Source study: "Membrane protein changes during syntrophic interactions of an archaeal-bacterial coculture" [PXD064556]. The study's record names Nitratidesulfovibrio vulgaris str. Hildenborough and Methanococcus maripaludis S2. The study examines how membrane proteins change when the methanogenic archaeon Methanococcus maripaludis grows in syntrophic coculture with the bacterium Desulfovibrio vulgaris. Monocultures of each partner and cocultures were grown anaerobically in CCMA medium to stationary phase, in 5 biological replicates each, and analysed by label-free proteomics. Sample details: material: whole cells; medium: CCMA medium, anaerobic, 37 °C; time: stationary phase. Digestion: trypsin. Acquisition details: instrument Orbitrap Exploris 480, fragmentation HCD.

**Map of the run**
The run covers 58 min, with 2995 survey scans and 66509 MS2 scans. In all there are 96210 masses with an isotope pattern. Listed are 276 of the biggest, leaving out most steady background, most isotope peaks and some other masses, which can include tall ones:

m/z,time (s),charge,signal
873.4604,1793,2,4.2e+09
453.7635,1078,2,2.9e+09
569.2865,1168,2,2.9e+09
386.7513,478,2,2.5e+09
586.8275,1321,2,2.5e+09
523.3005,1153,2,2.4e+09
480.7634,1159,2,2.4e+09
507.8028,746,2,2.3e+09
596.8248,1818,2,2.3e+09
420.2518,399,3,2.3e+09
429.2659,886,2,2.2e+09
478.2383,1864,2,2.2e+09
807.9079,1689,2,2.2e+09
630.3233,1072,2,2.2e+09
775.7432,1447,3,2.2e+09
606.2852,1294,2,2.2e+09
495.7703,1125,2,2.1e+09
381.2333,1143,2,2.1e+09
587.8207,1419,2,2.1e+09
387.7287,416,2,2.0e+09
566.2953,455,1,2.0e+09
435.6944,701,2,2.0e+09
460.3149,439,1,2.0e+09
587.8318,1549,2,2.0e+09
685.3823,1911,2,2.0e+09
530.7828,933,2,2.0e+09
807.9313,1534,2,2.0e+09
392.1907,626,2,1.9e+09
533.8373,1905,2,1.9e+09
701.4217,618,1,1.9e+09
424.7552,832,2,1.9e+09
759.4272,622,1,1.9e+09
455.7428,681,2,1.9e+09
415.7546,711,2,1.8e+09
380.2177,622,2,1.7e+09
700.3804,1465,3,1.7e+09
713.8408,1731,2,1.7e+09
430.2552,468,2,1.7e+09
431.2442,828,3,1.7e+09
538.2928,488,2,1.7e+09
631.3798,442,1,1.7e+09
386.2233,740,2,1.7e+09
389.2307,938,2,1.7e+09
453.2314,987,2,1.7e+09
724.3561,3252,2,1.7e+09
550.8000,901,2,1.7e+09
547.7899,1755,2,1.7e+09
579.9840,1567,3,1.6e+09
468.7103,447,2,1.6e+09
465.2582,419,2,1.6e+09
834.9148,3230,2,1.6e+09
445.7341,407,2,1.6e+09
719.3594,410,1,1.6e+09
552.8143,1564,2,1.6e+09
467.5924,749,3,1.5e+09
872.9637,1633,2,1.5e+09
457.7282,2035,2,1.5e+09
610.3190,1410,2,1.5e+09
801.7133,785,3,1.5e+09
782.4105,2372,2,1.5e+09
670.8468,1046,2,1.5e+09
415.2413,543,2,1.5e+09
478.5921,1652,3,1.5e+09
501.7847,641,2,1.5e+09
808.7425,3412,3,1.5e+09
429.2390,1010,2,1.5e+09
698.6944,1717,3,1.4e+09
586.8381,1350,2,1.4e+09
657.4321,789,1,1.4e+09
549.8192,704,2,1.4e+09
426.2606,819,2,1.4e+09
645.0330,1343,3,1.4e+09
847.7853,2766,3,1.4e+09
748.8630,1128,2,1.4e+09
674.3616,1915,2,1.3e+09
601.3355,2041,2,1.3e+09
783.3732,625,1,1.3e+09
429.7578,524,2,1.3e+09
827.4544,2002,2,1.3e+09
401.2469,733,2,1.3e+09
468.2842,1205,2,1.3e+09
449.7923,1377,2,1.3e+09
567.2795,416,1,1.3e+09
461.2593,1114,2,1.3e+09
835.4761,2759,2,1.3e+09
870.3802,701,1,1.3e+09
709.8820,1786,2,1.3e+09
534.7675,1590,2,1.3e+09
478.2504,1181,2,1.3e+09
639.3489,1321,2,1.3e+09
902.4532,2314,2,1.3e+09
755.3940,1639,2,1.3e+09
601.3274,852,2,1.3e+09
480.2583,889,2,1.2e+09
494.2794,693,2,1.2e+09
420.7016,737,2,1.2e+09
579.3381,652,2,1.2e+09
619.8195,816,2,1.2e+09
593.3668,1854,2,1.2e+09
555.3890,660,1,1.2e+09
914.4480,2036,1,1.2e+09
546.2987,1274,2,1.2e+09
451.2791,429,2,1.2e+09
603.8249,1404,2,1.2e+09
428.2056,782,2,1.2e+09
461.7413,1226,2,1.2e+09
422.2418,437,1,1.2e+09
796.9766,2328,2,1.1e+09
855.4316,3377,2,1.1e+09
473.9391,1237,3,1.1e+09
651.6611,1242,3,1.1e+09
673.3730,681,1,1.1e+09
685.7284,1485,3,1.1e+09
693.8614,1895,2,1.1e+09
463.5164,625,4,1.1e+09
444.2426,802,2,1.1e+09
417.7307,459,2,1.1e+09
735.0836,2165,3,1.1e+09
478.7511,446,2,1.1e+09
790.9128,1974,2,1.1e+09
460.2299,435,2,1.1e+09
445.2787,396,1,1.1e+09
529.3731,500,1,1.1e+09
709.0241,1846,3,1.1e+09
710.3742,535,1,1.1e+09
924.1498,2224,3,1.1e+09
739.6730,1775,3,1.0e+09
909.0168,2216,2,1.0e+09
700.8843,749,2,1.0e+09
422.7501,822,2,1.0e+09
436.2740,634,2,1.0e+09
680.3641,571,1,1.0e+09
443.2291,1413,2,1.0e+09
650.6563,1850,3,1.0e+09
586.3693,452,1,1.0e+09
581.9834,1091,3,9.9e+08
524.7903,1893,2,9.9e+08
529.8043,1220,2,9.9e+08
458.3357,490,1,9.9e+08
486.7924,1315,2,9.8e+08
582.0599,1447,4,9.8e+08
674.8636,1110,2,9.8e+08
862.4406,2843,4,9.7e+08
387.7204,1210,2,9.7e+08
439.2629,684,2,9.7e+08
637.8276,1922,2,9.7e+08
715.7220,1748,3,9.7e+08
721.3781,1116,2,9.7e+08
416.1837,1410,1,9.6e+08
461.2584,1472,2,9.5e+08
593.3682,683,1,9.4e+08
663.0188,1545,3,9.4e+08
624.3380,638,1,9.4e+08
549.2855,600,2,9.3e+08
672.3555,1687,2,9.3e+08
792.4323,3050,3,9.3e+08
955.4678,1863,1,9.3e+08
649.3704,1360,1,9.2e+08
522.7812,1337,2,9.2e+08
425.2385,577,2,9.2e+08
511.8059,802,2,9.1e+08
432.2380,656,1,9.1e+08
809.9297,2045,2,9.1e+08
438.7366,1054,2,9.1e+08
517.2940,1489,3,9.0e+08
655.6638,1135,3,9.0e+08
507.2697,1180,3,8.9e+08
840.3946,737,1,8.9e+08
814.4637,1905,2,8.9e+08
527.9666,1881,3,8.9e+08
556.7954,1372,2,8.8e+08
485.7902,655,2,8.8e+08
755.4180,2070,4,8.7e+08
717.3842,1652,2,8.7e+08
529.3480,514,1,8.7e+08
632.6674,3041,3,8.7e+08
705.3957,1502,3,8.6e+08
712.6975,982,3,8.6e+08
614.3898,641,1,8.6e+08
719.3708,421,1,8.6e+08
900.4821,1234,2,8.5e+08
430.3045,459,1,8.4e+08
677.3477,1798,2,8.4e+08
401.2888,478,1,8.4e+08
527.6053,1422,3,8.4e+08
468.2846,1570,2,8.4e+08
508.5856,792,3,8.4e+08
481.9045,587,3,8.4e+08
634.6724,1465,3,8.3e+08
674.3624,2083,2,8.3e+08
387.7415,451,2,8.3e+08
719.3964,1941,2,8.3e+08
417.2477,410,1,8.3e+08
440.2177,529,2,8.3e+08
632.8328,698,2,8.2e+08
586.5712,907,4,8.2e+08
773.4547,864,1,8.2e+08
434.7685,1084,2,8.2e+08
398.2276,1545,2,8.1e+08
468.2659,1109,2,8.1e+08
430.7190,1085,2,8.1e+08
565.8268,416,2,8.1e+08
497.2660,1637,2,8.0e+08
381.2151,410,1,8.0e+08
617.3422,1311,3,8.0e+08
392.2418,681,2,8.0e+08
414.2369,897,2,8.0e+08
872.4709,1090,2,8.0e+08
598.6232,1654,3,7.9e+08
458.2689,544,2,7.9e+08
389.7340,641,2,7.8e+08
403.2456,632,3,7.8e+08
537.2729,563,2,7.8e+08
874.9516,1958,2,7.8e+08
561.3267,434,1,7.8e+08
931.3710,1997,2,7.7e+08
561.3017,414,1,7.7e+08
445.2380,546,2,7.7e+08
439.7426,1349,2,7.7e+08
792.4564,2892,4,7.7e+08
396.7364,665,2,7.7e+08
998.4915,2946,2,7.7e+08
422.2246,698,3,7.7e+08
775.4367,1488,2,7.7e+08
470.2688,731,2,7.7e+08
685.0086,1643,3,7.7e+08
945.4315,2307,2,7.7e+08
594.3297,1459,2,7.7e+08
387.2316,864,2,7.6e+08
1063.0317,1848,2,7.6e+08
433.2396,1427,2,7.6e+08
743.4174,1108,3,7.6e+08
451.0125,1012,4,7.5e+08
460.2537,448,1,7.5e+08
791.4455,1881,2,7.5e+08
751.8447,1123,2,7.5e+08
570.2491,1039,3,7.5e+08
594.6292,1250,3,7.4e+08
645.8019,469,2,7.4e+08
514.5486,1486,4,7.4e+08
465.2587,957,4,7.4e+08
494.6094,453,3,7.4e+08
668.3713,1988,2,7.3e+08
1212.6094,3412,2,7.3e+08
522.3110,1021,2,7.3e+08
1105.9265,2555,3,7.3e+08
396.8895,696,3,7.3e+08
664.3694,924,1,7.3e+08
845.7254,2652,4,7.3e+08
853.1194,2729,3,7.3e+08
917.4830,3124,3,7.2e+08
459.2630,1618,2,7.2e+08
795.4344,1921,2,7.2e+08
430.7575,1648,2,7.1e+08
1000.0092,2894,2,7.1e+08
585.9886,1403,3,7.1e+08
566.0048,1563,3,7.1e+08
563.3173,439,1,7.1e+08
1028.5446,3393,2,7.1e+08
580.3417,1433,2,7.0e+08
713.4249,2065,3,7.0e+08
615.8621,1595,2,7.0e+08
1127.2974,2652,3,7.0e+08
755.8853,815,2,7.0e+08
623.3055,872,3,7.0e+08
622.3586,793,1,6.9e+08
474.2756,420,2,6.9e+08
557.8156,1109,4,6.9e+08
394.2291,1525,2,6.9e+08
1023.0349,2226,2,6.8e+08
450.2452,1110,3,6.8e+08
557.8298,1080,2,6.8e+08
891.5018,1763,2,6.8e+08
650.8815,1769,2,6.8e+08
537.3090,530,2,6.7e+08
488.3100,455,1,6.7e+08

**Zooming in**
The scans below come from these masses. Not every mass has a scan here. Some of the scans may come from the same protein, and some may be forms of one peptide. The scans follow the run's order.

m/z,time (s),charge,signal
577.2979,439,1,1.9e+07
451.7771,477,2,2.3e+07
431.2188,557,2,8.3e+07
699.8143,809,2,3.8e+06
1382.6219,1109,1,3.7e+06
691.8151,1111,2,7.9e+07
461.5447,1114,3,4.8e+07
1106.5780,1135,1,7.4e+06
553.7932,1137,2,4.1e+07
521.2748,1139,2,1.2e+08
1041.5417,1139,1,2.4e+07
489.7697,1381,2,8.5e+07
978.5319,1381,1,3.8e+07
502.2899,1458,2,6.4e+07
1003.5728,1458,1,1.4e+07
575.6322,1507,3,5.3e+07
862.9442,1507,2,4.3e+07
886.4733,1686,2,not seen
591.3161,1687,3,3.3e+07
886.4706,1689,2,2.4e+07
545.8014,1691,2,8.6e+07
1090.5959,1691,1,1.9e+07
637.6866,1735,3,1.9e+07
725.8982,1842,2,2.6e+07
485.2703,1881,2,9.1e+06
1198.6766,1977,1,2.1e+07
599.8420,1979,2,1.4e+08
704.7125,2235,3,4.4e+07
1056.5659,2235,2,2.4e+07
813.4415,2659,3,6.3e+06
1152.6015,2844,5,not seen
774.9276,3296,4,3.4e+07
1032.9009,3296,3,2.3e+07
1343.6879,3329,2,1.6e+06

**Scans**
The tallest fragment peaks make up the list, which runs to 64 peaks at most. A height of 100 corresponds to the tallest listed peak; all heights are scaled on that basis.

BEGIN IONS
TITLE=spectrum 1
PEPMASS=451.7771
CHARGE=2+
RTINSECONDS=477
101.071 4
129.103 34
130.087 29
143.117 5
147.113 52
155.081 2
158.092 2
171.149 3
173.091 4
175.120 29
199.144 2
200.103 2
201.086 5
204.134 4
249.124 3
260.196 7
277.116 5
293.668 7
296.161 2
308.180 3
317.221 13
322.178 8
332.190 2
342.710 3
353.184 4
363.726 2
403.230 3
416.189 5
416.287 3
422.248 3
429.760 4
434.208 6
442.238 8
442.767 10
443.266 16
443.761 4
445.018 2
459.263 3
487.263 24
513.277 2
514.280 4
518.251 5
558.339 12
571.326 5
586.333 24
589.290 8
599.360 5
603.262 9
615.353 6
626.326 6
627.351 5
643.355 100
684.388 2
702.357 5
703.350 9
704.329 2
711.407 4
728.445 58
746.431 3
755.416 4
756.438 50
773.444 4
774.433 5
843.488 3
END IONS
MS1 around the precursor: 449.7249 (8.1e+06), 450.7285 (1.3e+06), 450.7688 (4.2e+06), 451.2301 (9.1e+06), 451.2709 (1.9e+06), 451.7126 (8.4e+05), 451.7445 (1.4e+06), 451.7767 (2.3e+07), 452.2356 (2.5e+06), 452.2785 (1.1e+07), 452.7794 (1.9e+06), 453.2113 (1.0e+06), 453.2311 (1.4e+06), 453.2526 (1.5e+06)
Ions assigned: y1 147.113, y2 260.196, y3 317.221, y4 416.287, y8 746.431, b5 487.263, b6 586.333, b6(2+) 293.668, b7 643.355, b7(2+) 322.178, b8 756.438, y1-H2O 129.103, y1-NH3 130.087, b4-NH3(2+) 200.103, b7-NH3 626.326, a6 558.339, a8 728.445, precursor-H2O(2+) 442.767, precursor-NH3(2+) 443.266, internal-TA-H2O 155.081, internal-TA 173.091
Top candidate: RGTTAVGIK
Match probability: 98%
From: Proteasome subunit alpha (psmA, Q6M0L9, Methanococcus maripaludis)

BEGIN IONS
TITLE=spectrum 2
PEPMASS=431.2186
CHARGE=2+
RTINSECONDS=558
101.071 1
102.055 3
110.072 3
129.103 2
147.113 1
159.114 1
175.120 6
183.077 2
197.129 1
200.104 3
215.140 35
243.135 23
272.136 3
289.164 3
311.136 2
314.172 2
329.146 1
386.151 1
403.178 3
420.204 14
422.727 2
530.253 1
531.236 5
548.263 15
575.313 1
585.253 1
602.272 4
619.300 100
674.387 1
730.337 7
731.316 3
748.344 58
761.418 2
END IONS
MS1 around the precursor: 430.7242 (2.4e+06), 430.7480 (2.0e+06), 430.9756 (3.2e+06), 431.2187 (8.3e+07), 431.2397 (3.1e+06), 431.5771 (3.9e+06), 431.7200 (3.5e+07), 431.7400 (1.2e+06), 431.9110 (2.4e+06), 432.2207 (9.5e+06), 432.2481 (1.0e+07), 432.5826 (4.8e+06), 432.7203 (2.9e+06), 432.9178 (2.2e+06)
Ions assigned: y1 175.120, y2 289.164, y3 420.204, y4 548.263, y5 619.300, y6 748.344, b2 243.135, b3 314.172, y2-NH3 272.136, y3-NH3 403.178, y4-H2O 530.253, y4-NH3 531.236, y5-NH3 602.272, y6-H2O 730.337, y6-NH3 731.316, a2 215.140, internal-AQ 200.104, internal-EAQ-H2O 311.136, internal-EAQ 329.146, imm. Q 101.071, imm. E 102.055
Top candidate: IEAQMNR
Match probability: 50%
Lower-ranked matches: LEAQMNR (50%)
The I/L forms fit the peaks equally well.
From: Proteasome subunit alpha (psmA, Q6M0L9, Methanococcus maripaludis)

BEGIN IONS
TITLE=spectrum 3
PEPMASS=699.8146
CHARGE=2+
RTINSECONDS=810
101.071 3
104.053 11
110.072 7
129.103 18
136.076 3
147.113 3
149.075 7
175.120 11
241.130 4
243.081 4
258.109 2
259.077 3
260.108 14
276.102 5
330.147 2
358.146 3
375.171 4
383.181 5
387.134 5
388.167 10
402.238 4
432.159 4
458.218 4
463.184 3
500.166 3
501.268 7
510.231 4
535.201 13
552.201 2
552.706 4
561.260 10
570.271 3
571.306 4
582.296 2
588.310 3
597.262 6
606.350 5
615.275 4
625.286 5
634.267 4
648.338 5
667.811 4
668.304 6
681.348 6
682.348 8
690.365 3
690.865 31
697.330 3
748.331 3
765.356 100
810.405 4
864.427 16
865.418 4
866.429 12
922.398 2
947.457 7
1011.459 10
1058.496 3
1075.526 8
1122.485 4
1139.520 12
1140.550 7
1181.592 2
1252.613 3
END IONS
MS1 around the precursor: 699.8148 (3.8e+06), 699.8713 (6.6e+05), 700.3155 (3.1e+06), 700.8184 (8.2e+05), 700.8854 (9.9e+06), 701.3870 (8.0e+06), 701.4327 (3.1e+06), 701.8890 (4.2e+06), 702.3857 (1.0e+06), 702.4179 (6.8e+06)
Ions assigned: y1 175.120, y4 510.231, y5 597.262, y6 668.304, y7 765.356, y7(2+) 383.181, y8 864.427, y9 1011.459, y10 1139.520, y10(2+) 570.271, b2 260.108, b3 388.167, b4 535.201, b5 634.267, y7-NH3 748.331, y9-CH4SO 947.457, y10-CH4SO 1075.526, y10-NH3 1122.485, y10-H2O(2+) 561.260, y11-H2O(2+) 625.286, b2-NH3 243.081, precursor-CH4SO(2+) 667.811, internal-QM(+15.99) 276.102, internal-QM(+15.99)V 375.171, imm. Q 101.071, imm. M 104.053, imm. Y 136.076
Top candidate: MQQM(+15.99)VPASGYDR
Match probability: 99%
From: Proteasome subunit alpha (psmA, Q6M0L9, Methanococcus maripaludis)

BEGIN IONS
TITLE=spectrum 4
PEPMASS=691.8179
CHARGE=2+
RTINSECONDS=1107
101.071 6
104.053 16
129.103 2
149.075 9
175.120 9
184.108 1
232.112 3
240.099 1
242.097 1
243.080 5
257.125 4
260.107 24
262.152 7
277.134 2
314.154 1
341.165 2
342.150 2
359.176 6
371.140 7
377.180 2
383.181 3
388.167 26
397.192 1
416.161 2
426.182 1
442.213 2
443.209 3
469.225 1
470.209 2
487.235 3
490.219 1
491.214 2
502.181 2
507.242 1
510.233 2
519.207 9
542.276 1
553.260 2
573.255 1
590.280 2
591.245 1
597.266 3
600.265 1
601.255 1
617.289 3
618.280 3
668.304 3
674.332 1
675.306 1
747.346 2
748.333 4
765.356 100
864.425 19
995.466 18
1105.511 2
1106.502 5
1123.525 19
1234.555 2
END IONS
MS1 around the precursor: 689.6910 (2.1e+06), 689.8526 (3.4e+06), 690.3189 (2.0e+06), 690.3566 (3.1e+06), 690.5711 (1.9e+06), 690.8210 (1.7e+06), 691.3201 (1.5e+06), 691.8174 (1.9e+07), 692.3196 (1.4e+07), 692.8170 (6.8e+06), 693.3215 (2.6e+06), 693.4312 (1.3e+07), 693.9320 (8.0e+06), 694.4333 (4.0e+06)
Against scan 3, this peptide measures about 15.99 Da lighter. Shared peaks include that scan's b3, y1, y4, y5, y6, y7, y7(2+) and y8. Shifted by that mass: scan 3's b4 to 519.207, b5 to 618.280, y9 to 995.466, y10 to 1123.525.
Ions assigned: y1 175.120, y4 510.233, y5 597.266, y6 668.304, y7 765.356, y7(2+) 383.181, y8 864.425, y9 995.466, y10 1123.525, b2 260.107, b3 388.167, b4 519.207, b5 618.280, y7-H2O 747.346, y7-NH3 748.333, y10-H2O 1105.511, y10-NH3 1106.502, y10-H2O(2+) 553.260, y11-NH3 1234.555, y11-H2O(2+) 617.289, b2-H2O 242.097, b2-NH3 243.080, b3-NH3 371.140, b4-NH3 502.181, b5-H2O 600.265, b5-NH3 601.255, a2 232.112, a4 491.214, a5 590.280, internal-QQ 257.125, internal-QMV 359.176, internal-QQMV 487.235, internal-PASGYD 591.245, imm. Q 101.071, imm. M 104.053
Top candidate: MQQMVPASGYDR
Match probability: 99%
From: Proteasome subunit alpha (psmA, Q6M0L9, Methanococcus maripaludis)

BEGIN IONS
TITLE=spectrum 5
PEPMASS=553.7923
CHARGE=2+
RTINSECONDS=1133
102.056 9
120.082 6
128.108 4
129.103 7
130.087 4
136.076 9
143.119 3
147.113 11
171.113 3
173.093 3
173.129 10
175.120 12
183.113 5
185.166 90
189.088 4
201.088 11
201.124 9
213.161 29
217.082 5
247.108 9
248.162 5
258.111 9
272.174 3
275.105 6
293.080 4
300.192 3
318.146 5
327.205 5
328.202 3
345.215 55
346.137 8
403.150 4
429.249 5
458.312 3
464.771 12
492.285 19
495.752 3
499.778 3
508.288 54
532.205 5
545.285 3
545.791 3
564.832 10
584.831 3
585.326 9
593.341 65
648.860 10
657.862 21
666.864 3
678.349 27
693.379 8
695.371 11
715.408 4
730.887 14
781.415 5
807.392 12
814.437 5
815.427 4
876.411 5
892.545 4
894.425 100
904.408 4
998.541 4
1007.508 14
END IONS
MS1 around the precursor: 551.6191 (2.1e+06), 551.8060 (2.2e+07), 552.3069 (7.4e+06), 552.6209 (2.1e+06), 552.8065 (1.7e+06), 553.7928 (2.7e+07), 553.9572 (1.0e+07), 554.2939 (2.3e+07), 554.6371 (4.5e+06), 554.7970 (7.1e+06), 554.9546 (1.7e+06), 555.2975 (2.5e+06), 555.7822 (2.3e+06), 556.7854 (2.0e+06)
Ions assigned: y1 147.113, y2 248.162, y3 345.215, y4 492.285, y6 678.349, y7 807.392, y8 894.425, y9 1007.508, b2 213.161, b3 300.192, y1-H2O 129.103, y1-NH3 130.087, y3-H2O 327.205, y8-H2O 876.411, a2 185.166, internal-LS-CO 173.129, internal-LS-H2O 183.113, internal-SE-CO 189.088, internal-LS 201.124, internal-SE 217.082, internal-SEGE 403.150, imm. E 102.056, imm. F 120.082
Top candidate: VLSEGEFPTK
Match probability: 99%
From: sulfate adenylyltransferase (sat, Q72CI8, Nitratidesulfovibrio vulgaris)

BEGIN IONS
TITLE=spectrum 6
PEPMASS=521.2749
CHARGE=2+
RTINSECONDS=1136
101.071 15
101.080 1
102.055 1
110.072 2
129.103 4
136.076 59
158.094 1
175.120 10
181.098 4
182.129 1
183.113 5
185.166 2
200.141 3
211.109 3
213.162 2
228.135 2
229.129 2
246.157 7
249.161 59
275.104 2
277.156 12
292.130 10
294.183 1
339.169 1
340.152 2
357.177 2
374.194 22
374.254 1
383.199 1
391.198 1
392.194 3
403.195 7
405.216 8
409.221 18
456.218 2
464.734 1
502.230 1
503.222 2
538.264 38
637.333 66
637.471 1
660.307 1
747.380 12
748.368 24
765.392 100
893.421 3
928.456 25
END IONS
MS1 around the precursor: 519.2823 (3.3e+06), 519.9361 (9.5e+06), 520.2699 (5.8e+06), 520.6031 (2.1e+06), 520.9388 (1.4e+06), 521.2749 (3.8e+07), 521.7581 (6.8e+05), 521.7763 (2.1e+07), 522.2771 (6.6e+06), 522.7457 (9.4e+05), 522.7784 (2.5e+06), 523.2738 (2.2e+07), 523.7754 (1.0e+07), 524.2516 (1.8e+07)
Ions assigned: y1 175.120, y2 246.157, y3 409.221, y4 538.264, y5 637.333, y6 765.392, y6(2+) 383.199, y7 928.456, y7(2+) 464.734, b2 277.156, b3 405.216, y1-NH3 158.094, y2-NH3 229.129, y3-NH3 392.194, y6-H2O 747.380, y6-NH3 748.368, y6-H2O(2+) 374.194, y7-NH3(2+) 456.218, a2 249.161, internal-QV-CO 200.141, internal-QV 228.135, internal-YQ 292.130, internal-QVE-H2O 339.169, internal-QVE 357.177, internal-YQV 391.198, imm. Q 101.071, imm. E 102.055, imm. Y 136.076
Top candidate: LYQVEYAR
Match probability: 99%
From: Proteasome subunit alpha (psmA, Q6M0L9, Methanococcus maripaludis)

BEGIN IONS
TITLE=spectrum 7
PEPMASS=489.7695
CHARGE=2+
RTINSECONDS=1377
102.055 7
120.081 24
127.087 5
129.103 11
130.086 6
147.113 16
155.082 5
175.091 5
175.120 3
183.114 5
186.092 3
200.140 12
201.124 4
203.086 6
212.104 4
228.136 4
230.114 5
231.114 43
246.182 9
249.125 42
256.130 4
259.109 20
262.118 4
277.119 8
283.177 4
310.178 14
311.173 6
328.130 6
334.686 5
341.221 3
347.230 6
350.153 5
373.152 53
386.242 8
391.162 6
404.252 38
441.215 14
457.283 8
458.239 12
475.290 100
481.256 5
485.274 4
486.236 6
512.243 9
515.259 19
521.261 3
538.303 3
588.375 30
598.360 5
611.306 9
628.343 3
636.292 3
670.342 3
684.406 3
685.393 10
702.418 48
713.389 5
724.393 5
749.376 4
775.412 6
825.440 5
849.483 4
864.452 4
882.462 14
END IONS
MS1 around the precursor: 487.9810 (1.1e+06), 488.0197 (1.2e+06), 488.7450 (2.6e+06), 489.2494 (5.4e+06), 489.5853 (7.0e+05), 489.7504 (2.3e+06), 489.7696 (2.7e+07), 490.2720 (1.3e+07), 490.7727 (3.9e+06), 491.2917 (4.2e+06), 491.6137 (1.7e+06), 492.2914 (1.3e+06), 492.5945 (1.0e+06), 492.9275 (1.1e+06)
Ions assigned: y1 147.113, y2 246.182, y3 347.230, y4 404.252, y5 475.290, y6 588.375, y7 702.418, y8 849.483, b2 277.119, b3 391.162, y1-H2O 129.103, y1-NH3 130.086, y4-H2O 386.242, y5-H2O 457.283, y7-H2O 684.406, y7-NH3 685.393, b2-H2O 259.109, b3-H2O 373.152, b4-H2O 486.236, a1 102.055, a2 249.125, precursor-NH3(2+) 481.256, internal-TV-H2O 183.114, internal-NI-CO 200.140, internal-TV 201.124, internal-AGT-H2O 212.104, internal-NI 228.136, internal-AGT 230.114, internal-FN 262.118, imm. F 120.081
Top candidate: EFNIAGTVK
Match probability: 99%
From: sulfate adenylyltransferase (sat, Q72CI8, Nitratidesulfovibrio vulgaris)

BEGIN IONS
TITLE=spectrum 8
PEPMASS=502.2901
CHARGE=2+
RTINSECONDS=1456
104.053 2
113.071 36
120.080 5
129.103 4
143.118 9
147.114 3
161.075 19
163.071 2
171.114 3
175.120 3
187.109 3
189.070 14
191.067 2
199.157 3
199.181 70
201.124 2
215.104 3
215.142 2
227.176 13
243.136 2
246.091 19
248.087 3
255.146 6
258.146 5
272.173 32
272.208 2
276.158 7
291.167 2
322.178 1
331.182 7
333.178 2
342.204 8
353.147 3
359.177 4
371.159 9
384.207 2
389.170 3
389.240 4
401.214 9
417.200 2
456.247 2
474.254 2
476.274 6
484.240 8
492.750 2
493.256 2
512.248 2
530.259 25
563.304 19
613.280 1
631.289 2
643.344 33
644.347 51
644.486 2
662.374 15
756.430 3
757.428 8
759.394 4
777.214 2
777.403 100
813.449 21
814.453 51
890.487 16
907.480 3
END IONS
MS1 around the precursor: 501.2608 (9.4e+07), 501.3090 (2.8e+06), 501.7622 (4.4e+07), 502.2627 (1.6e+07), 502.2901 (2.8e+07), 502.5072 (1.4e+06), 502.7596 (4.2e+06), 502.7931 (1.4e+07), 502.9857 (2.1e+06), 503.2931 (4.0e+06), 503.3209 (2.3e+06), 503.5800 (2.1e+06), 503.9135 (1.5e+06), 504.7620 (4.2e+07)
Ions assigned: y1 147.114, y2 276.158, y3 389.240, y4 476.274, y5 563.304, y6 662.374, y7 777.403, y8 890.487, b2 227.176, b3 342.204, y1-H2O 129.103, y2-H2O 258.146, y7-H2O 759.394, a2 199.181, internal-DVSS 389.170, internal-SSIE 417.200
Top candidate: LIDVSSIEK
Match probability: 99%
From: Proteasome subunit alpha (psmA, Q6M0L9, Methanococcus maripaludis)
Likely co-fragmented peptide: GMGLLEEPR (2+, m/z 501.26): y1 175.120, b2 189.070, b3 246.091, y2 272.173, b4 359.177, y3 401.214, y4 530.259, y5 643.344, y6 756.430, y7 813.449

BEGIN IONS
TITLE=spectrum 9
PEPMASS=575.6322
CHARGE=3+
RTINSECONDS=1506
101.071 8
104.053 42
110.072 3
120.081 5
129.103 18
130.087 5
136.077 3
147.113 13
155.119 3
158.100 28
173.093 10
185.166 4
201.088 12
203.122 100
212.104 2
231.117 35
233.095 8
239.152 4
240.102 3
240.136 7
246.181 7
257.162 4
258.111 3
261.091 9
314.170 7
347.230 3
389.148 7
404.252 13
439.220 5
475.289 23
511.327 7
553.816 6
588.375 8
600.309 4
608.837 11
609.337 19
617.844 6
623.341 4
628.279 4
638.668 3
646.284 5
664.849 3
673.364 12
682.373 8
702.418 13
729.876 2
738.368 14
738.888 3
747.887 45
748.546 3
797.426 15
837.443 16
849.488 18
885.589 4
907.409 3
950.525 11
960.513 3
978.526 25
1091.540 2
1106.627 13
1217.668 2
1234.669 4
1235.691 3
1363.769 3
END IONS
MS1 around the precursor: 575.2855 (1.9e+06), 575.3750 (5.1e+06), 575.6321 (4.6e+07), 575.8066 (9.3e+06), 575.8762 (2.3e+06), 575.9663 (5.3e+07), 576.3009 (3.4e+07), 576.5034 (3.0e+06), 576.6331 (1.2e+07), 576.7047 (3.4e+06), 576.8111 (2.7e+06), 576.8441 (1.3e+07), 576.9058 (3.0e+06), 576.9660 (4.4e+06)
Relative to scan 7, this peptide measures about 746.35 Da heavier. Recurring here: that scan's y1, y2, y3, y4, y5, y6, y7 and y8.
Ions assigned: y1 147.113, y2 246.181, y3 347.230, y4 404.252, y5 475.289, y6 588.375, y7 702.418, y8 849.488, y9 978.526, y10 1106.627, y10(2+) 553.816, y11(2+) 617.844, y12(2+) 682.373, y13(2+) 747.887, y14(2+) 797.426, b2 231.117, y1-H2O 129.103, y1-NH3 130.087, y9-H2O 960.513, y11-NH3 1217.668, y11-H2O(2+) 608.837, y11-NH3(2+) 609.337, y12-H2O(2+) 673.364, y13-H2O(2+) 738.888, a2 203.122, internal-ME-CO 233.095, internal-QK 257.162, internal-EQ 258.111, internal-ME 261.091, internal-MEQ 389.148, imm. Q 101.071, imm. M 104.053, imm. F 120.081
Top candidate: MVMEQKEFNIAGTVK
Match probability: 99%
From: sulfate adenylyltransferase (sat, Q72CI8, Nitratidesulfovibrio vulgaris)
Likely co-fragmented peptide: AEIVDAIYEK (2+, m/z 575.81): b2 201.088, b3 314.170, y3 439.220, y5 623.341, y6 738.368, y7 837.443, y8 950.525

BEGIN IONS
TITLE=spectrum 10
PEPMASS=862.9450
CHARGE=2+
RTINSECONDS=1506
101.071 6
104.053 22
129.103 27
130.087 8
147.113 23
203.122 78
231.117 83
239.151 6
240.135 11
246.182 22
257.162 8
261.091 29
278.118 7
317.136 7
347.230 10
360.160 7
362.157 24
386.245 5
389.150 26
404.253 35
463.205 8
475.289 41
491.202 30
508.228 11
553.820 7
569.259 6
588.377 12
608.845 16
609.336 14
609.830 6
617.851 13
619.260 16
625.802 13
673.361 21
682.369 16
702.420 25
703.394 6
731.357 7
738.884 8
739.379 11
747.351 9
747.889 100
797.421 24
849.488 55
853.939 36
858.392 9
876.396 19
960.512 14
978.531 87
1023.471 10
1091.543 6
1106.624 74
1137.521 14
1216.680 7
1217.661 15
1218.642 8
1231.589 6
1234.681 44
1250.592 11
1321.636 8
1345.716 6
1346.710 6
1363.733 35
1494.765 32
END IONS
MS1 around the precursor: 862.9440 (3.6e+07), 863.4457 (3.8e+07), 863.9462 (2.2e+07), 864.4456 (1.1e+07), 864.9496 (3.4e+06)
Same neutral mass as scan 9, at another charge and at about the same time. Shared peaks include scan 9's y8, y9, y10, y10(2+), y11(2+), y12(2+), y13(2+) and y14(2+).
Ions assigned: y1 147.113, y2 246.182, y3 347.230, y4 404.253, y5 475.289, y6 588.377, y7 702.420, y8 849.488, y9 978.531, y10 1106.624, y10(2+) 553.820, y11 1234.681, y11(2+) 617.851, y12 1363.733, y12(2+) 682.369, y13 1494.765, y13(2+) 747.889, y14(2+) 797.421, b2 231.117, b3 362.157, b4 491.202, b5 619.260, b6 747.351, b7 876.396, b8 1023.471, b9 1137.521, b9(2+) 569.259, b10 1250.592, b10(2+) 625.802, b11 1321.636, y1-H2O 129.103, y1-NH3 130.087, y4-H2O 386.245, y9-H2O 960.512, y11-H2O 1216.680, y11-NH3 1217.661, y11-H2O(2+) 608.845, y11-NH3(2+) 609.336, y12-H2O 1345.716, y12-NH3 1346.710, y12-H2O(2+) 673.361, y13-H2O(2+) 738.884, y13-NH3(2+) 739.379, b7-H2O 858.392, b13-H2O(2+) 731.357, a2 203.122, a4 463.205, precursor-H2O(2+) 853.939, internal-QK 257.162, internal-ME 261.091, internal-VME 360.160, internal-MEQ 389.150, imm. Q 101.071, imm. M 104.053
Top candidate: MVMEQKEFNIAGTVK
Match probability: 99%
From: sulfate adenylyltransferase (sat, Q72CI8, Nitratidesulfovibrio vulgaris)

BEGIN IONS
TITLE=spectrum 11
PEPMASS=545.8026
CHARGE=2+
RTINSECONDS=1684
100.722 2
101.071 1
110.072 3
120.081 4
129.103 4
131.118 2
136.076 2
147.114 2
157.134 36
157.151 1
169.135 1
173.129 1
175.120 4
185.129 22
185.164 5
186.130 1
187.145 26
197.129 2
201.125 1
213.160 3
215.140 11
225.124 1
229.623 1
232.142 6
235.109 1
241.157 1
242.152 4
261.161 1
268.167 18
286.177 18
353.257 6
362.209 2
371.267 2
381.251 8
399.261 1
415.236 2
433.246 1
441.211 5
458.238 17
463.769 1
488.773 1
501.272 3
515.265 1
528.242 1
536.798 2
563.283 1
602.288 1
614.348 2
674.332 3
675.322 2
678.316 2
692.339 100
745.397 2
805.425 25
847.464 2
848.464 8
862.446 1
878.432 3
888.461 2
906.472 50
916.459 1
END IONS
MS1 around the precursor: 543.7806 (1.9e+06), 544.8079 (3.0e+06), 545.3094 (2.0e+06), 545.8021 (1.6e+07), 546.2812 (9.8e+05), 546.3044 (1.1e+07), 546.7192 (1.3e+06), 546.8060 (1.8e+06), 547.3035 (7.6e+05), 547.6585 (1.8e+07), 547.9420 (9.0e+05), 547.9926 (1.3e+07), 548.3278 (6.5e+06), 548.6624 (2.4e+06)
Ions assigned: y1 175.120, y2 232.142, y4 458.238, y6 692.339, y7 805.425, y8 906.472, b2 185.129, b3 286.177, b4 399.261, y4-NH3 441.211, y5-NH3 528.242, y6-H2O 674.332, y8-H2O 888.461, y9-H2O(2+) 501.272, b3-H2O 268.167, b4-H2O 381.251, a2 157.134, a4 371.267, precursor-H2O(2+) 536.798, internal-IT-CO 187.145, internal-IT-H2O 197.129, internal-IT 215.140, internal-FS 235.109, internal-IF 261.161, internal-TIF 362.209, imm. F 120.081
Top candidate: AITIFSPEGR
Match probability: 99%
From: Proteasome subunit alpha (psmA, Q6M0L9, Methanococcus maripaludis)

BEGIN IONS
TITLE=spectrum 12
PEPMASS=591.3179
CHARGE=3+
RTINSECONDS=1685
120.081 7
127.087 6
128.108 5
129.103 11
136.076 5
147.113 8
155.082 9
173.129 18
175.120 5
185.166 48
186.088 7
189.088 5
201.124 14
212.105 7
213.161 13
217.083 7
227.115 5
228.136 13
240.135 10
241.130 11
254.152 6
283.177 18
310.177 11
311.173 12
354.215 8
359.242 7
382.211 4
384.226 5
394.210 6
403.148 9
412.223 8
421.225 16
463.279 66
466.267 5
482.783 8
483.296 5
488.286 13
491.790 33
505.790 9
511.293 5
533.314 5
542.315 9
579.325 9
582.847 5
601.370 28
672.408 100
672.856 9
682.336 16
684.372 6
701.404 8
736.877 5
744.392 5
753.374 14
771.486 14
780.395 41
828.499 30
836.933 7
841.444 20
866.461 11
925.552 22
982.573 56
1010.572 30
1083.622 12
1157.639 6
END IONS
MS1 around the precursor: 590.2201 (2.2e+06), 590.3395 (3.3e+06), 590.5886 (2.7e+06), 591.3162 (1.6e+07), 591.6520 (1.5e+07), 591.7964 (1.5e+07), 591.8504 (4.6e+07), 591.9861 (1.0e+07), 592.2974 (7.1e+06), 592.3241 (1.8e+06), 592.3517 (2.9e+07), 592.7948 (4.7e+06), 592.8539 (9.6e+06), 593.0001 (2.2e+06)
Against scan 5, this peptide measures about 665.36 Da heavier. Recurring here: scan 5's b2 and y1. Moved by the same mass: scan 5's y3 to 1010.572 (y9 here), y4 to 1157.639 (y10 here).
Ions assigned: y1 147.113, y2 310.177, y4 466.267, y6 684.372, y9 1010.572, y9(2+) 505.790, y10 1157.639, y10(2+) 579.325, y13(2+) 736.877, y14(2+) 780.395, y15(2+) 836.933, b2 213.161, y1-H2O 129.103, a2 185.166, internal-AGV 228.136, internal-SEGE 403.148, imm. F 120.081, imm. Y 136.076
Top candidate: VLSEGEFPTKFAGVYK
Match probability: 99%
From: sulfate adenylyltransferase (sat, Q72CI8, Nitratidesulfovibrio vulgaris)
Likely co-fragmented peptide: VTGPGVALELAR (2+, m/z 591.85): y1 175.120, b2 201.124, y3 359.242, b5 412.223, y4 488.286, y5 601.370, y6 672.408, y8 828.499, y9 925.552, y10 982.573, y11 1083.622

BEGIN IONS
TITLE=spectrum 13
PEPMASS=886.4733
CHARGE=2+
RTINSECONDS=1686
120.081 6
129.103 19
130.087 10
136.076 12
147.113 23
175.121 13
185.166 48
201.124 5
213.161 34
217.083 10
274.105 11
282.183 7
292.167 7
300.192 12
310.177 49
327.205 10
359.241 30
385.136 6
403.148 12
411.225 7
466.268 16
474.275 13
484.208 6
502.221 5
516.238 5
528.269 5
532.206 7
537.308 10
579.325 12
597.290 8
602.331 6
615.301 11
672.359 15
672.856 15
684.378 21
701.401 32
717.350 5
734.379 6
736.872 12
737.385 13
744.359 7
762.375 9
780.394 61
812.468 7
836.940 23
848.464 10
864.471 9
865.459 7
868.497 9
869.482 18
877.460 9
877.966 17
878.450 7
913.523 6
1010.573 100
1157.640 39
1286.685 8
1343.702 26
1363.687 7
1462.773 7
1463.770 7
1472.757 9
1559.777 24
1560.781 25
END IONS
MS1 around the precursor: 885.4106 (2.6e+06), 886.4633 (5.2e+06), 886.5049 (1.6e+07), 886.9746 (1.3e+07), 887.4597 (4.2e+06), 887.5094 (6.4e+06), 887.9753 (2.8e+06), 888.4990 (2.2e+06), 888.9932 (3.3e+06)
Same neutral mass as scan 12, at another charge and at about the same time. Recurring here: scan 12's y4, y6, y9, y10, y10(2+), y13(2+), y14(2+) and y15(2+).
Ions assigned: y1 147.113, y2 310.177, y4 466.268, y5 537.308, y6 684.378, y7 812.468, y8 913.523, y9 1010.573, y10 1157.640, y10(2+) 579.325, y11 1286.685, y12 1343.702, y12(2+) 672.359, y13 1472.757, y13(2+) 736.872, y14 1559.777, y14(2+) 780.394, y15(2+) 836.940, b2 213.161, b3 300.192, b6 615.301, b7 762.375, b13 1363.687, b14 1462.773, y1-H2O 129.103, y1-NH3 130.087, y2-H2O 292.167, b3-H2O 282.183, b4-H2O 411.225, b6-H2O 597.290, b7-H2O 744.359, a2 185.166, a7 734.379, precursor-H2O(2+) 877.460, precursor-NH3(2+) 877.966, internal-LS 201.124, internal-SE 217.083, internal-SEG 274.105, internal-PTK 327.205, internal-SEGE 403.148, internal-FPTK 474.275, internal-PTKFAG 602.331, imm. F 120.081, imm. Y 136.076, y12(2+) isotope 672.856, b14 isotope 1463.770, y14 isotope 1560.781
Top candidate: VLSEGEFPTKFAGVYK
Match probability: 99%
From: sulfate adenylyltransferase (sat, Q72CI8, Nitratidesulfovibrio vulgaris)

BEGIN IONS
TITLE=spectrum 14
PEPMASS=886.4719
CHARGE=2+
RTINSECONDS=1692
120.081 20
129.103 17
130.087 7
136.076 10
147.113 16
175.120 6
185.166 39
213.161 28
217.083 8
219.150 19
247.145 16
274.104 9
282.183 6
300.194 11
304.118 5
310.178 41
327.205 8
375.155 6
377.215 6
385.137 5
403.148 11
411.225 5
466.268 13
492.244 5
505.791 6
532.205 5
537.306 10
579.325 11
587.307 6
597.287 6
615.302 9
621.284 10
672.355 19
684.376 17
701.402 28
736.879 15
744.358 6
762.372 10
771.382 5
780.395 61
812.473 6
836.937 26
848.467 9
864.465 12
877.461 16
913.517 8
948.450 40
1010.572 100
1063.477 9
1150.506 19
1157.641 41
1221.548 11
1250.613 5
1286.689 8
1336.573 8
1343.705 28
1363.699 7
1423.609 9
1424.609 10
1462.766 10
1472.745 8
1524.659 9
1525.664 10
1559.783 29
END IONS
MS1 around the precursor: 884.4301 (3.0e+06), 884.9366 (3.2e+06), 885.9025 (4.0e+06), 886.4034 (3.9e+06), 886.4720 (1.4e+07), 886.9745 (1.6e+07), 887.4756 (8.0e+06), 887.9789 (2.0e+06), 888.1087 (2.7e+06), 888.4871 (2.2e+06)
The same neutral mass as scan 12, at another charge and at about the same time. Recurring here: scan 12's y6, y9, y9(2+), y10, y10(2+), y13(2+), y14(2+) and y15(2+).
Ions assigned: y1 147.113, y2 310.178, y4 466.268, y5 537.306, y6 684.376, y7 812.473, y8 913.517, y9 1010.572, y9(2+) 505.791, y10 1157.641, y10(2+) 579.325, y11 1286.689, y12 1343.705, y12(2+) 672.355, y13 1472.745, y13(2+) 736.879, y14 1559.783, y14(2+) 780.395, y15(2+) 836.937, b2 213.161, b3 300.194, b6 615.302, b7 762.372, b13 1363.699, b14 1462.766, y1-H2O 129.103, y1-NH3 130.087, b3-H2O 282.183, b4-H2O 411.225, b6-H2O 597.287, b7-H2O 744.358, a2 185.166, a6 587.307, precursor-H2O(2+) 877.461, internal-SE 217.083, internal-SEG 274.104, internal-PTK 327.205, internal-SEGE 403.148, imm. F 120.081, imm. Y 136.076
Top candidate: VLSEGEFPTKFAGVYK
Match probability: 99%
From: sulfate adenylyltransferase (sat, Q72CI8, Nitratidesulfovibrio vulgaris)

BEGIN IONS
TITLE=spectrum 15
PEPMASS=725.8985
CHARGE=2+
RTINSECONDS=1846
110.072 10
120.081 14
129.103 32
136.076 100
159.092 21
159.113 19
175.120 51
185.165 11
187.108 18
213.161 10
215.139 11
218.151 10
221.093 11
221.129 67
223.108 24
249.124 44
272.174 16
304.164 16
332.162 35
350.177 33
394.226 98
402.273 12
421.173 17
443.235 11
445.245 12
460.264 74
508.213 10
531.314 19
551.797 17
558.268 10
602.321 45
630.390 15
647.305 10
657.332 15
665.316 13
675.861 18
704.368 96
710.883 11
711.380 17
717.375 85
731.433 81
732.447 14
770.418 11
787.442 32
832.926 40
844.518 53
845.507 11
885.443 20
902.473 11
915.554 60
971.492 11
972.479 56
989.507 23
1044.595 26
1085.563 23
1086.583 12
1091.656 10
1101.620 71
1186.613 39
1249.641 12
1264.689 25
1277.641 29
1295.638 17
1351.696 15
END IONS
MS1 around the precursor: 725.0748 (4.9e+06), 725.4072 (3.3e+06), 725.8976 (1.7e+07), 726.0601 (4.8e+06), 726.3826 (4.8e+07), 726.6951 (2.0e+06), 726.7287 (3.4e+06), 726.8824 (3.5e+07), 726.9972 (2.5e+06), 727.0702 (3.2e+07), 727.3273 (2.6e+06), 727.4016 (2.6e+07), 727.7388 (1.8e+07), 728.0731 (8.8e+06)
Ions assigned: y2 218.151, y4 402.273, y5 531.314, y6 630.390, y7 731.433, y8 844.518, y9 915.554, y10 1044.595, y11 1101.620, y12 1264.689, b2 187.108, y1-H2O 129.103, b3-H2O 332.162, b9-H2O 902.473, a2 159.113, internal-YGEA 421.173, imm. Y 136.076
Top candidate: VSYGEAITVEALAK
Match probability: 99%
From: Proteasome subunit alpha (psmA, Q6M0L9, Methanococcus maripaludis)
Likely co-fragmented peptide: TFTLSDIVDRER (2+, m/z 726.38): y1 175.120, b2 249.124, y2 304.164, y3 460.264, b6 665.316, y6 787.442, y8 989.507, b11 1277.641

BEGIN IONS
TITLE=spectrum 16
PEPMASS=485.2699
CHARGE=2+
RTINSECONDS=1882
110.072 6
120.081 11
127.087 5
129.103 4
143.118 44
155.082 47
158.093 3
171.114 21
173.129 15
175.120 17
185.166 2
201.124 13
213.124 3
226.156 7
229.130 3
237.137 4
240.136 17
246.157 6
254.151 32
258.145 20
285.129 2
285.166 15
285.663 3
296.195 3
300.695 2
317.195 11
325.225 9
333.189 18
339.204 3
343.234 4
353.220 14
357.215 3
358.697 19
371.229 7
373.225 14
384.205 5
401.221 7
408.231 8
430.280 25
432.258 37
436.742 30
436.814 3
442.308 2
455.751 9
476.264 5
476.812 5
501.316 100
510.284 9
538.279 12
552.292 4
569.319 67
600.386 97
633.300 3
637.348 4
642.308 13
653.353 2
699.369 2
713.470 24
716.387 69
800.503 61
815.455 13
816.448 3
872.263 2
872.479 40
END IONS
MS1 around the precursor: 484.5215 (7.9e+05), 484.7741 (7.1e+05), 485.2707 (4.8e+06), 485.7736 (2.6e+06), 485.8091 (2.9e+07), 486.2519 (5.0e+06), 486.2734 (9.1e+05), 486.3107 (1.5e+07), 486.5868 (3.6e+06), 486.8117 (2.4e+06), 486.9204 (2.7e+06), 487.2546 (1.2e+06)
Ions assigned: none made
Top candidate: unknown
Several fragments fit a peptide of similar m/z: GLSLVALAAR (2+, m/z 485.81): b2 171.114, y1 175.120, y2 246.157, b3 258.145, y3 317.195, b4 371.229, y4 430.280, y5 501.316, y6 600.386, y7 713.470, y8 800.503

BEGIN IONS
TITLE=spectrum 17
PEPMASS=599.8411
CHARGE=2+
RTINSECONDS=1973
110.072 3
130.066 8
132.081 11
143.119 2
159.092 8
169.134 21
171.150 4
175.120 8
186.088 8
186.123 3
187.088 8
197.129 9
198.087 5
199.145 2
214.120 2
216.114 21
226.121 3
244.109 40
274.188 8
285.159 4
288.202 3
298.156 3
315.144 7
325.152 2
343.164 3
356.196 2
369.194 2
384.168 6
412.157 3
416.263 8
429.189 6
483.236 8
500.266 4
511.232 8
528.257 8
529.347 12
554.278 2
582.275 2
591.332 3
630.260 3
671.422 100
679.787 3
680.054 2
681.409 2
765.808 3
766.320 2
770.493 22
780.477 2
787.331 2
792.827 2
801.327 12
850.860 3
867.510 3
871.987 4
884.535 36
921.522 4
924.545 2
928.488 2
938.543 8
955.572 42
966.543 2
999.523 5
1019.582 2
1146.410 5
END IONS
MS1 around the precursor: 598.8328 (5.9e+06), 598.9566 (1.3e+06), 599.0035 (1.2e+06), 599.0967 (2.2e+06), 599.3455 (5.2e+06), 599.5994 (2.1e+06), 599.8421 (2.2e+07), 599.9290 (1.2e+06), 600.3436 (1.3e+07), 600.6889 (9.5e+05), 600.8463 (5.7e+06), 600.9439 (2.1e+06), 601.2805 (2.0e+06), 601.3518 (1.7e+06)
Ions assigned: y1 175.120, y2 288.202, y3 416.263, y4 529.347, y6 671.422, y7 770.493, y8 884.535, y9 955.572, b2 244.109, b3 315.144, b4 429.189, b5 528.257, y8-NH3 867.510, y9-NH3 938.543, b5-NH3 511.232, a2 216.114, a5 500.266, precursor-NH3(2+) 591.332, internal-AN 186.088, internal-NV-CO 186.123, internal-NV 214.120, internal-ANV 285.159, internal-ANVA 356.196, imm. W 159.092
Top candidate: GWANVAALQLR
Match probability: 99%
From: sulfate adenylyltransferase (sat, Q72CI8, Nitratidesulfovibrio vulgaris)

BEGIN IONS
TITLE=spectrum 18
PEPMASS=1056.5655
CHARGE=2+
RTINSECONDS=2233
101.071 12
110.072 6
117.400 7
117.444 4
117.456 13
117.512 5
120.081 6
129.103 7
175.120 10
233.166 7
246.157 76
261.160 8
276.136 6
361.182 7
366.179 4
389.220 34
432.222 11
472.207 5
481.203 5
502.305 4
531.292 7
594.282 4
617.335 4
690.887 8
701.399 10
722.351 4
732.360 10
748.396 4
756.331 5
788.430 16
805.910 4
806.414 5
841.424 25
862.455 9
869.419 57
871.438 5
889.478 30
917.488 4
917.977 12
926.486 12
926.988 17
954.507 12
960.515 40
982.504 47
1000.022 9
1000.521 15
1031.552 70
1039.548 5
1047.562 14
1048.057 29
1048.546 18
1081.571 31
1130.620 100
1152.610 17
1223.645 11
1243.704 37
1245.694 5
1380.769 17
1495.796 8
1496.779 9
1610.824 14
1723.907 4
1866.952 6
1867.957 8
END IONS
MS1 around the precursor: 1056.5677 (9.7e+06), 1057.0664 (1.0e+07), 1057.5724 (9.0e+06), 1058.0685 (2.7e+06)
Ions assigned: y1 175.120, y2 246.157, y3 361.182, y4 432.222, y5 531.292, y7 701.399, y8 788.430, y9 889.478, y10 960.515, y11 1031.552, y12 1130.620, y13 1243.704, y14 1380.769, y14(2+) 690.887, y15 1495.796, y15(2+) 748.396, y16 1610.824, y16(2+) 805.910, y17 1723.907, y17(2+) 862.455, y18(2+) 926.486, y19(2+) 1000.022, b2 261.160, b3 389.220, b4 502.305, b5 617.335, b6 732.360, b7 869.419, b8 982.504, b9 1081.571, b10 1152.610, b11 1223.645, b18 1866.952, y18-H2O(2+) 917.488, y18-NH3(2+) 917.977, a2 233.166, a7 841.424, a8 954.507, precursor-H2O(2+) 1047.562, precursor-NH3(2+) 1048.057, internal-FQ 276.136, internal-DHI 366.179, internal-QIDD 472.207, internal-IDDH 481.203, imm. Q 101.071, imm. H 110.072, imm. F 120.081, y16(2+) isotope 806.414, y18(2+) isotope 926.988, y19(2+) isotope 1000.521, b18 isotope 1867.957
Top candidate: IFQIDDHIVAATSGLVADAR
Match probability: 99%
From: Proteasome subunit alpha (psmA, Q6M0L9, Methanococcus maripaludis)

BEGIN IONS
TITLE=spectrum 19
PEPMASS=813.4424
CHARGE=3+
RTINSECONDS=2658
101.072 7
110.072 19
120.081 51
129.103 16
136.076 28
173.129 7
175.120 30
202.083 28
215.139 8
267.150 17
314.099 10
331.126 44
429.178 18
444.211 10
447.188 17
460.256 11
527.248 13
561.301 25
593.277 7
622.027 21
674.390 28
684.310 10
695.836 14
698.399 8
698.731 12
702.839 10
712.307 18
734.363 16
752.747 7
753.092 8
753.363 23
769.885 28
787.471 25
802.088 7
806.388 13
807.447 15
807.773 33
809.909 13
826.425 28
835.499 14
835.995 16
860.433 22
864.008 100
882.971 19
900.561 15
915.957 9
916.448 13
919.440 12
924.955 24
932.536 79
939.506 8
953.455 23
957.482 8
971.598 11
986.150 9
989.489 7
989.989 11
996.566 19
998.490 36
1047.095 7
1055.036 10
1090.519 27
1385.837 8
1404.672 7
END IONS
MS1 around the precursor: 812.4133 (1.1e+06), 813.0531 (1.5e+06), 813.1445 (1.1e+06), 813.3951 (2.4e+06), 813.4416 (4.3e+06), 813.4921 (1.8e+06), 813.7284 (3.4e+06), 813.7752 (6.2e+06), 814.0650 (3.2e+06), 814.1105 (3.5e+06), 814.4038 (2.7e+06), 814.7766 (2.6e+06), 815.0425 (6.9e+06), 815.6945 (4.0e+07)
Ions assigned: y1 175.120, y4 460.256, y5 561.301, y6 674.390, y7 787.471, y8 900.561, y9 971.598, y13 1385.837, y16(2+) 835.499, y17(2+) 864.008, y18(2+) 932.536, y19(2+) 996.566, y20(2+) 1047.095, y20(3+) 698.399, y21(3+) 752.747, b4 447.188, b6 712.307, b10(2+) 527.248, b14(2+) 734.363, b15(2+) 769.885, b16(2+) 826.425, b17(2+) 882.971, b18(2+) 939.506, b4-H2O 429.178, a6 684.310, precursor-H2O(3+) 807.447, precursor-NH3(3+) 807.773, internal-IT 215.139, imm. Q 101.072, imm. H 110.072, imm. F 120.081, imm. Y 136.076, y20(3+) isotope 698.731, y16(2+) isotope 835.995
Top candidate: (-17.03)-QAYTQHGGARPFGLALLITGIDR
Match probability: 99%
From: Proteasome subunit alpha (psmA, Q6M0L9, Methanococcus maripaludis)

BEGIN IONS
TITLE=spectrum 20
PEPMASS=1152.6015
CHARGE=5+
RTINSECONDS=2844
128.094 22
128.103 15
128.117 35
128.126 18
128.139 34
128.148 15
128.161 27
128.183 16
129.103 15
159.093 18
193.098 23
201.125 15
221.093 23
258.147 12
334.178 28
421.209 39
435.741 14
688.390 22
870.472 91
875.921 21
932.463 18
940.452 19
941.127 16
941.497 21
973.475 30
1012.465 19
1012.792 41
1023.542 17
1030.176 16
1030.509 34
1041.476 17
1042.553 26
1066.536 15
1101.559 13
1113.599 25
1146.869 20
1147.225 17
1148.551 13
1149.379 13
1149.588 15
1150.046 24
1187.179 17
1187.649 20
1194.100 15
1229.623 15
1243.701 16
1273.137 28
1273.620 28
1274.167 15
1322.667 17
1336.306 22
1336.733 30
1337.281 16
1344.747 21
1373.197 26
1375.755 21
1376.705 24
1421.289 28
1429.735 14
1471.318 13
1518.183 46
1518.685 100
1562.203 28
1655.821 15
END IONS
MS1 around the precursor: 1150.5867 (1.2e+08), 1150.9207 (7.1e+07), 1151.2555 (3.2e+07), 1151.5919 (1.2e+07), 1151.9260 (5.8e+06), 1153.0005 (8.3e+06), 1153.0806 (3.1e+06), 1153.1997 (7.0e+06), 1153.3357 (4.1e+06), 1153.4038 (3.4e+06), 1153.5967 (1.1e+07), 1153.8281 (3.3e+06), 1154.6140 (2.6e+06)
Ions assigned: none made
Top candidate: unassigned

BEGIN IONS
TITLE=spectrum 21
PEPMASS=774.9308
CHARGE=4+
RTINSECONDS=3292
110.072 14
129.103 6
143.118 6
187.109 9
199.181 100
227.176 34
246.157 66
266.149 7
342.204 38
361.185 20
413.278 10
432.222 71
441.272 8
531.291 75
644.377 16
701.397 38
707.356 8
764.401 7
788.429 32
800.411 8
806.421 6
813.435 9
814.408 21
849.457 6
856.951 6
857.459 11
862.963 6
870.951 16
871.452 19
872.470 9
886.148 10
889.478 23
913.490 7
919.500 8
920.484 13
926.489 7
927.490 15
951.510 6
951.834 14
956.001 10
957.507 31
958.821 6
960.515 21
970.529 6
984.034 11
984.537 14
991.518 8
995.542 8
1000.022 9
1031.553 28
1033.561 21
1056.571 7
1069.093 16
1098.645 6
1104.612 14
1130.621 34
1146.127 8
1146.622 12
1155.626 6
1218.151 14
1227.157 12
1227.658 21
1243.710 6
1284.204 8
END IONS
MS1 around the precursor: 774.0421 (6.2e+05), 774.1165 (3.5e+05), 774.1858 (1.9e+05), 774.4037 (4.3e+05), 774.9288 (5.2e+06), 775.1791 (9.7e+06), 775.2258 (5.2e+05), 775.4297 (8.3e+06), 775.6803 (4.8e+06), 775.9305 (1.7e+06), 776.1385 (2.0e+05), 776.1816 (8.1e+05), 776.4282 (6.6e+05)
Against scan 18, the neutral mass is about 984.58 Da heavier. Shared peaks include that scan's y8, y9, y10, y11, y12, y13, y18(2+) and y19(2+).
Ions assigned: y2 246.157, y3 361.185, y4 432.222, y5 531.291, y5(2+) 266.149, y6 644.377, y7 701.397, y8 788.429, y9 889.478, y10 960.515, y11 1031.553, y12 1130.621, y13 1243.710, y18(2+) 926.489, y19(2+) 1000.022, y20(2+) 1056.571, y25(3+) 886.148, y27(3+) 957.507, b2 227.176, b3 342.204, b4 441.272, b8 857.459, b10 1098.645, b16(2+) 927.490, b17(2+) 984.034, b18(2+) 1033.561, b19(2+) 1069.093, b20(2+) 1104.612, b23(2+) 1227.157, b21-H2O(2+) 1146.127, b21-NH3(2+) 1146.622, b23-H2O(2+) 1218.151, a2 199.181, a4 413.278, internal-VS 187.109, imm. H 110.072, b17(2+) isotope 984.537, b23(2+) isotope 1227.658
Top candidate: LIDVSSIEKIFQIDDHIVAATSGLVADAR
Match probability: 90%
From: Proteasome subunit alpha (psmA, Q6M0L9, Methanococcus maripaludis)

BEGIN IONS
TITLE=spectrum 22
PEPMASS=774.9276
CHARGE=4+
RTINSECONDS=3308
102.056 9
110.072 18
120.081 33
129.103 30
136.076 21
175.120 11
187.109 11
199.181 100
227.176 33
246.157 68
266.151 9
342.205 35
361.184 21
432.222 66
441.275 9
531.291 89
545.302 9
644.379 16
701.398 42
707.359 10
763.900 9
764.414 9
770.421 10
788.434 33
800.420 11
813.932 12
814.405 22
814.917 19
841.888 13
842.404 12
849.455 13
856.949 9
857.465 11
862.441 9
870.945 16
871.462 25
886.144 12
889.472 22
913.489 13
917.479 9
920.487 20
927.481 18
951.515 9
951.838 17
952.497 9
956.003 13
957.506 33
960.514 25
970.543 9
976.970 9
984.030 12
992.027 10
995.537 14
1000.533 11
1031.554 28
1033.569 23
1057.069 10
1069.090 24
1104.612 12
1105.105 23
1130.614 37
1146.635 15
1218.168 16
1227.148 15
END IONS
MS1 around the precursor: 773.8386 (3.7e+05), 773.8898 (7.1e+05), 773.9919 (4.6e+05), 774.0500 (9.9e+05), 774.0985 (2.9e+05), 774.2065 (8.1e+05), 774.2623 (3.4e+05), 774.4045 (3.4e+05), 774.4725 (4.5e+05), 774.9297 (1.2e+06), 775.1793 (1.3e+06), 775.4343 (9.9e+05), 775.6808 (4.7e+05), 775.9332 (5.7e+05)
Same precursor as scan 21 and at about the same time. The peaks in common include that scan's y7, y8, y9, y10, y11, y12, y25(3+) and y27(3+).
Ions assigned: y1 175.120, y2 246.157, y3 361.184, y4 432.222, y5 531.291, y5(2+) 266.151, y6 644.379, y7 701.398, y8 788.434, y9 889.472, y10 960.514, y11 1031.554, y12 1130.614, y17(2+) 862.441, y25(3+) 886.144, y27(3+) 957.506, b2 227.176, b3 342.205, b4 441.275, b8 857.465, b16(2+) 927.481, b17(2+) 984.030, b18(2+) 1033.569, b19(2+) 1069.090, b20(2+) 1104.612, b21(3+) 770.421, b23(2+) 1227.148, y9-H2O 871.462, y18-H2O(2+) 917.479, b23-H2O(2+) 1218.168, a2 199.181, internal-VS 187.109, imm. E 102.056, imm. H 110.072, imm. F 120.081, b20(2+) isotope 1105.105
Top candidate: LIDVSSIEKIFQIDDHIVAATSGLVADAR
Match probability: 99%
From: Proteasome subunit alpha (psmA, Q6M0L9, Methanococcus maripaludis)

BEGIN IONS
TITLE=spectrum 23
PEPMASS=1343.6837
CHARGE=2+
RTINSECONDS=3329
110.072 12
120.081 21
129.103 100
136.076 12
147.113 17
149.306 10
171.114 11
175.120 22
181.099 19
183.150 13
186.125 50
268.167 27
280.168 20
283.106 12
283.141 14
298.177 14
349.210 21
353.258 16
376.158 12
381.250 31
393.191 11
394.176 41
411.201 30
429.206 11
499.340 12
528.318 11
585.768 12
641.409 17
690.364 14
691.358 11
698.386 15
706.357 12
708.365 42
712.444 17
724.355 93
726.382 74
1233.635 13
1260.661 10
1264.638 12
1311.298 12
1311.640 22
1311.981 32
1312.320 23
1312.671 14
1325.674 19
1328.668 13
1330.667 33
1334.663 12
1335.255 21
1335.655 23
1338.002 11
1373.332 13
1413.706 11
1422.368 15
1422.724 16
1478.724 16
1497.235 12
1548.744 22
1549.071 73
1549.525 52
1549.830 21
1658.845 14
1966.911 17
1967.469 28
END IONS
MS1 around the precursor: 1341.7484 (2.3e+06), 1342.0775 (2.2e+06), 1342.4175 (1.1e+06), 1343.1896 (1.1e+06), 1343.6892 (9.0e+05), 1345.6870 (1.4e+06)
Ions assigned: none made
Top candidate: no peptide assigned

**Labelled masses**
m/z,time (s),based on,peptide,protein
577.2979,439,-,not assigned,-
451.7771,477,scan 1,RGTTAVGIK,psmA
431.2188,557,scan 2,IEAQMNR (I or L uncertain),psmA
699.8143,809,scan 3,MQQM(+15.99)VPASGYDR,psmA
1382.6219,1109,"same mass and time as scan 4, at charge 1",MQQMVPASGYDR,psmA
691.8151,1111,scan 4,MQQMVPASGYDR,psmA
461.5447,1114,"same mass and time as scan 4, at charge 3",MQQMVPASGYDR,psmA
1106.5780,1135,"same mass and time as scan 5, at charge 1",VLSEGEFPTK,sat
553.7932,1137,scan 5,VLSEGEFPTK,sat
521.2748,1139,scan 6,LYQVEYAR,psmA
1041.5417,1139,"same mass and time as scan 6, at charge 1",LYQVEYAR,psmA
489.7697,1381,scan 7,EFNIAGTVK,sat
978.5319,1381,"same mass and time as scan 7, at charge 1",EFNIAGTVK,sat
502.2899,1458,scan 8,LIDVSSIEK,psmA
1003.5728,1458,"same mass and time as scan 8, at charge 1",LIDVSSIEK,psmA
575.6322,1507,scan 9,MVMEQKEFNIAGTVK,sat
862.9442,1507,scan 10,MVMEQKEFNIAGTVK,sat
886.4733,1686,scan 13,VLSEGEFPTKFAGVYK,sat
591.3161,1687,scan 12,VLSEGEFPTKFAGVYK,sat
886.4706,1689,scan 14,VLSEGEFPTKFAGVYK,sat
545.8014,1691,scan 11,AITIFSPEGR,psmA
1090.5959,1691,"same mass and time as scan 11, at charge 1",AITIFSPEGR,psmA
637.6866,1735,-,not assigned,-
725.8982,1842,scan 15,VSYGEAITVEALAK,psmA
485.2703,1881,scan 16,not assigned,-
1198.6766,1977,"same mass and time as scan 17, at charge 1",GWANVAALQLR,sat
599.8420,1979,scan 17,GWANVAALQLR,sat
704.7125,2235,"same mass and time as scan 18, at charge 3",IFQIDDHIVAATSGLVADAR,psmA
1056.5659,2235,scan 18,IFQIDDHIVAATSGLVADAR,psmA
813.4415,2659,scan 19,(-17.03)-QAYTQHGGARPFGLALLITGIDR,psmA
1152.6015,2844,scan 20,not assigned,-
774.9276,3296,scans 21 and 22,LIDVSSIEKIFQIDDHIVAATSGLVADAR,psmA
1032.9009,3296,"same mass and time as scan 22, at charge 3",LIDVSSIEKIFQIDDHIVAATSGLVADAR,psmA
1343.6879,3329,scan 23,not assigned,-

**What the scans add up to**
- Scans 1, 2, 3, 4, 6, 8, 11, 15, 18, 19, 21 and 22: 10 peptides of Proteasome subunit alpha (psmA, Q6M0L9, Methanococcus maripaludis). These scans cover residues 1-30, 35-43, 60-88, 96-116 and 123-145 of its 259 residues.
- Scans 5, 7, 9, 10, 12, 13, 14 and 17: 5 peptides of sulfate adenylyltransferase (sat, Q72CI8, Nitratidesulfovibrio vulgaris). These scans cover residues 159-189 and 202-212 of its 427 residues.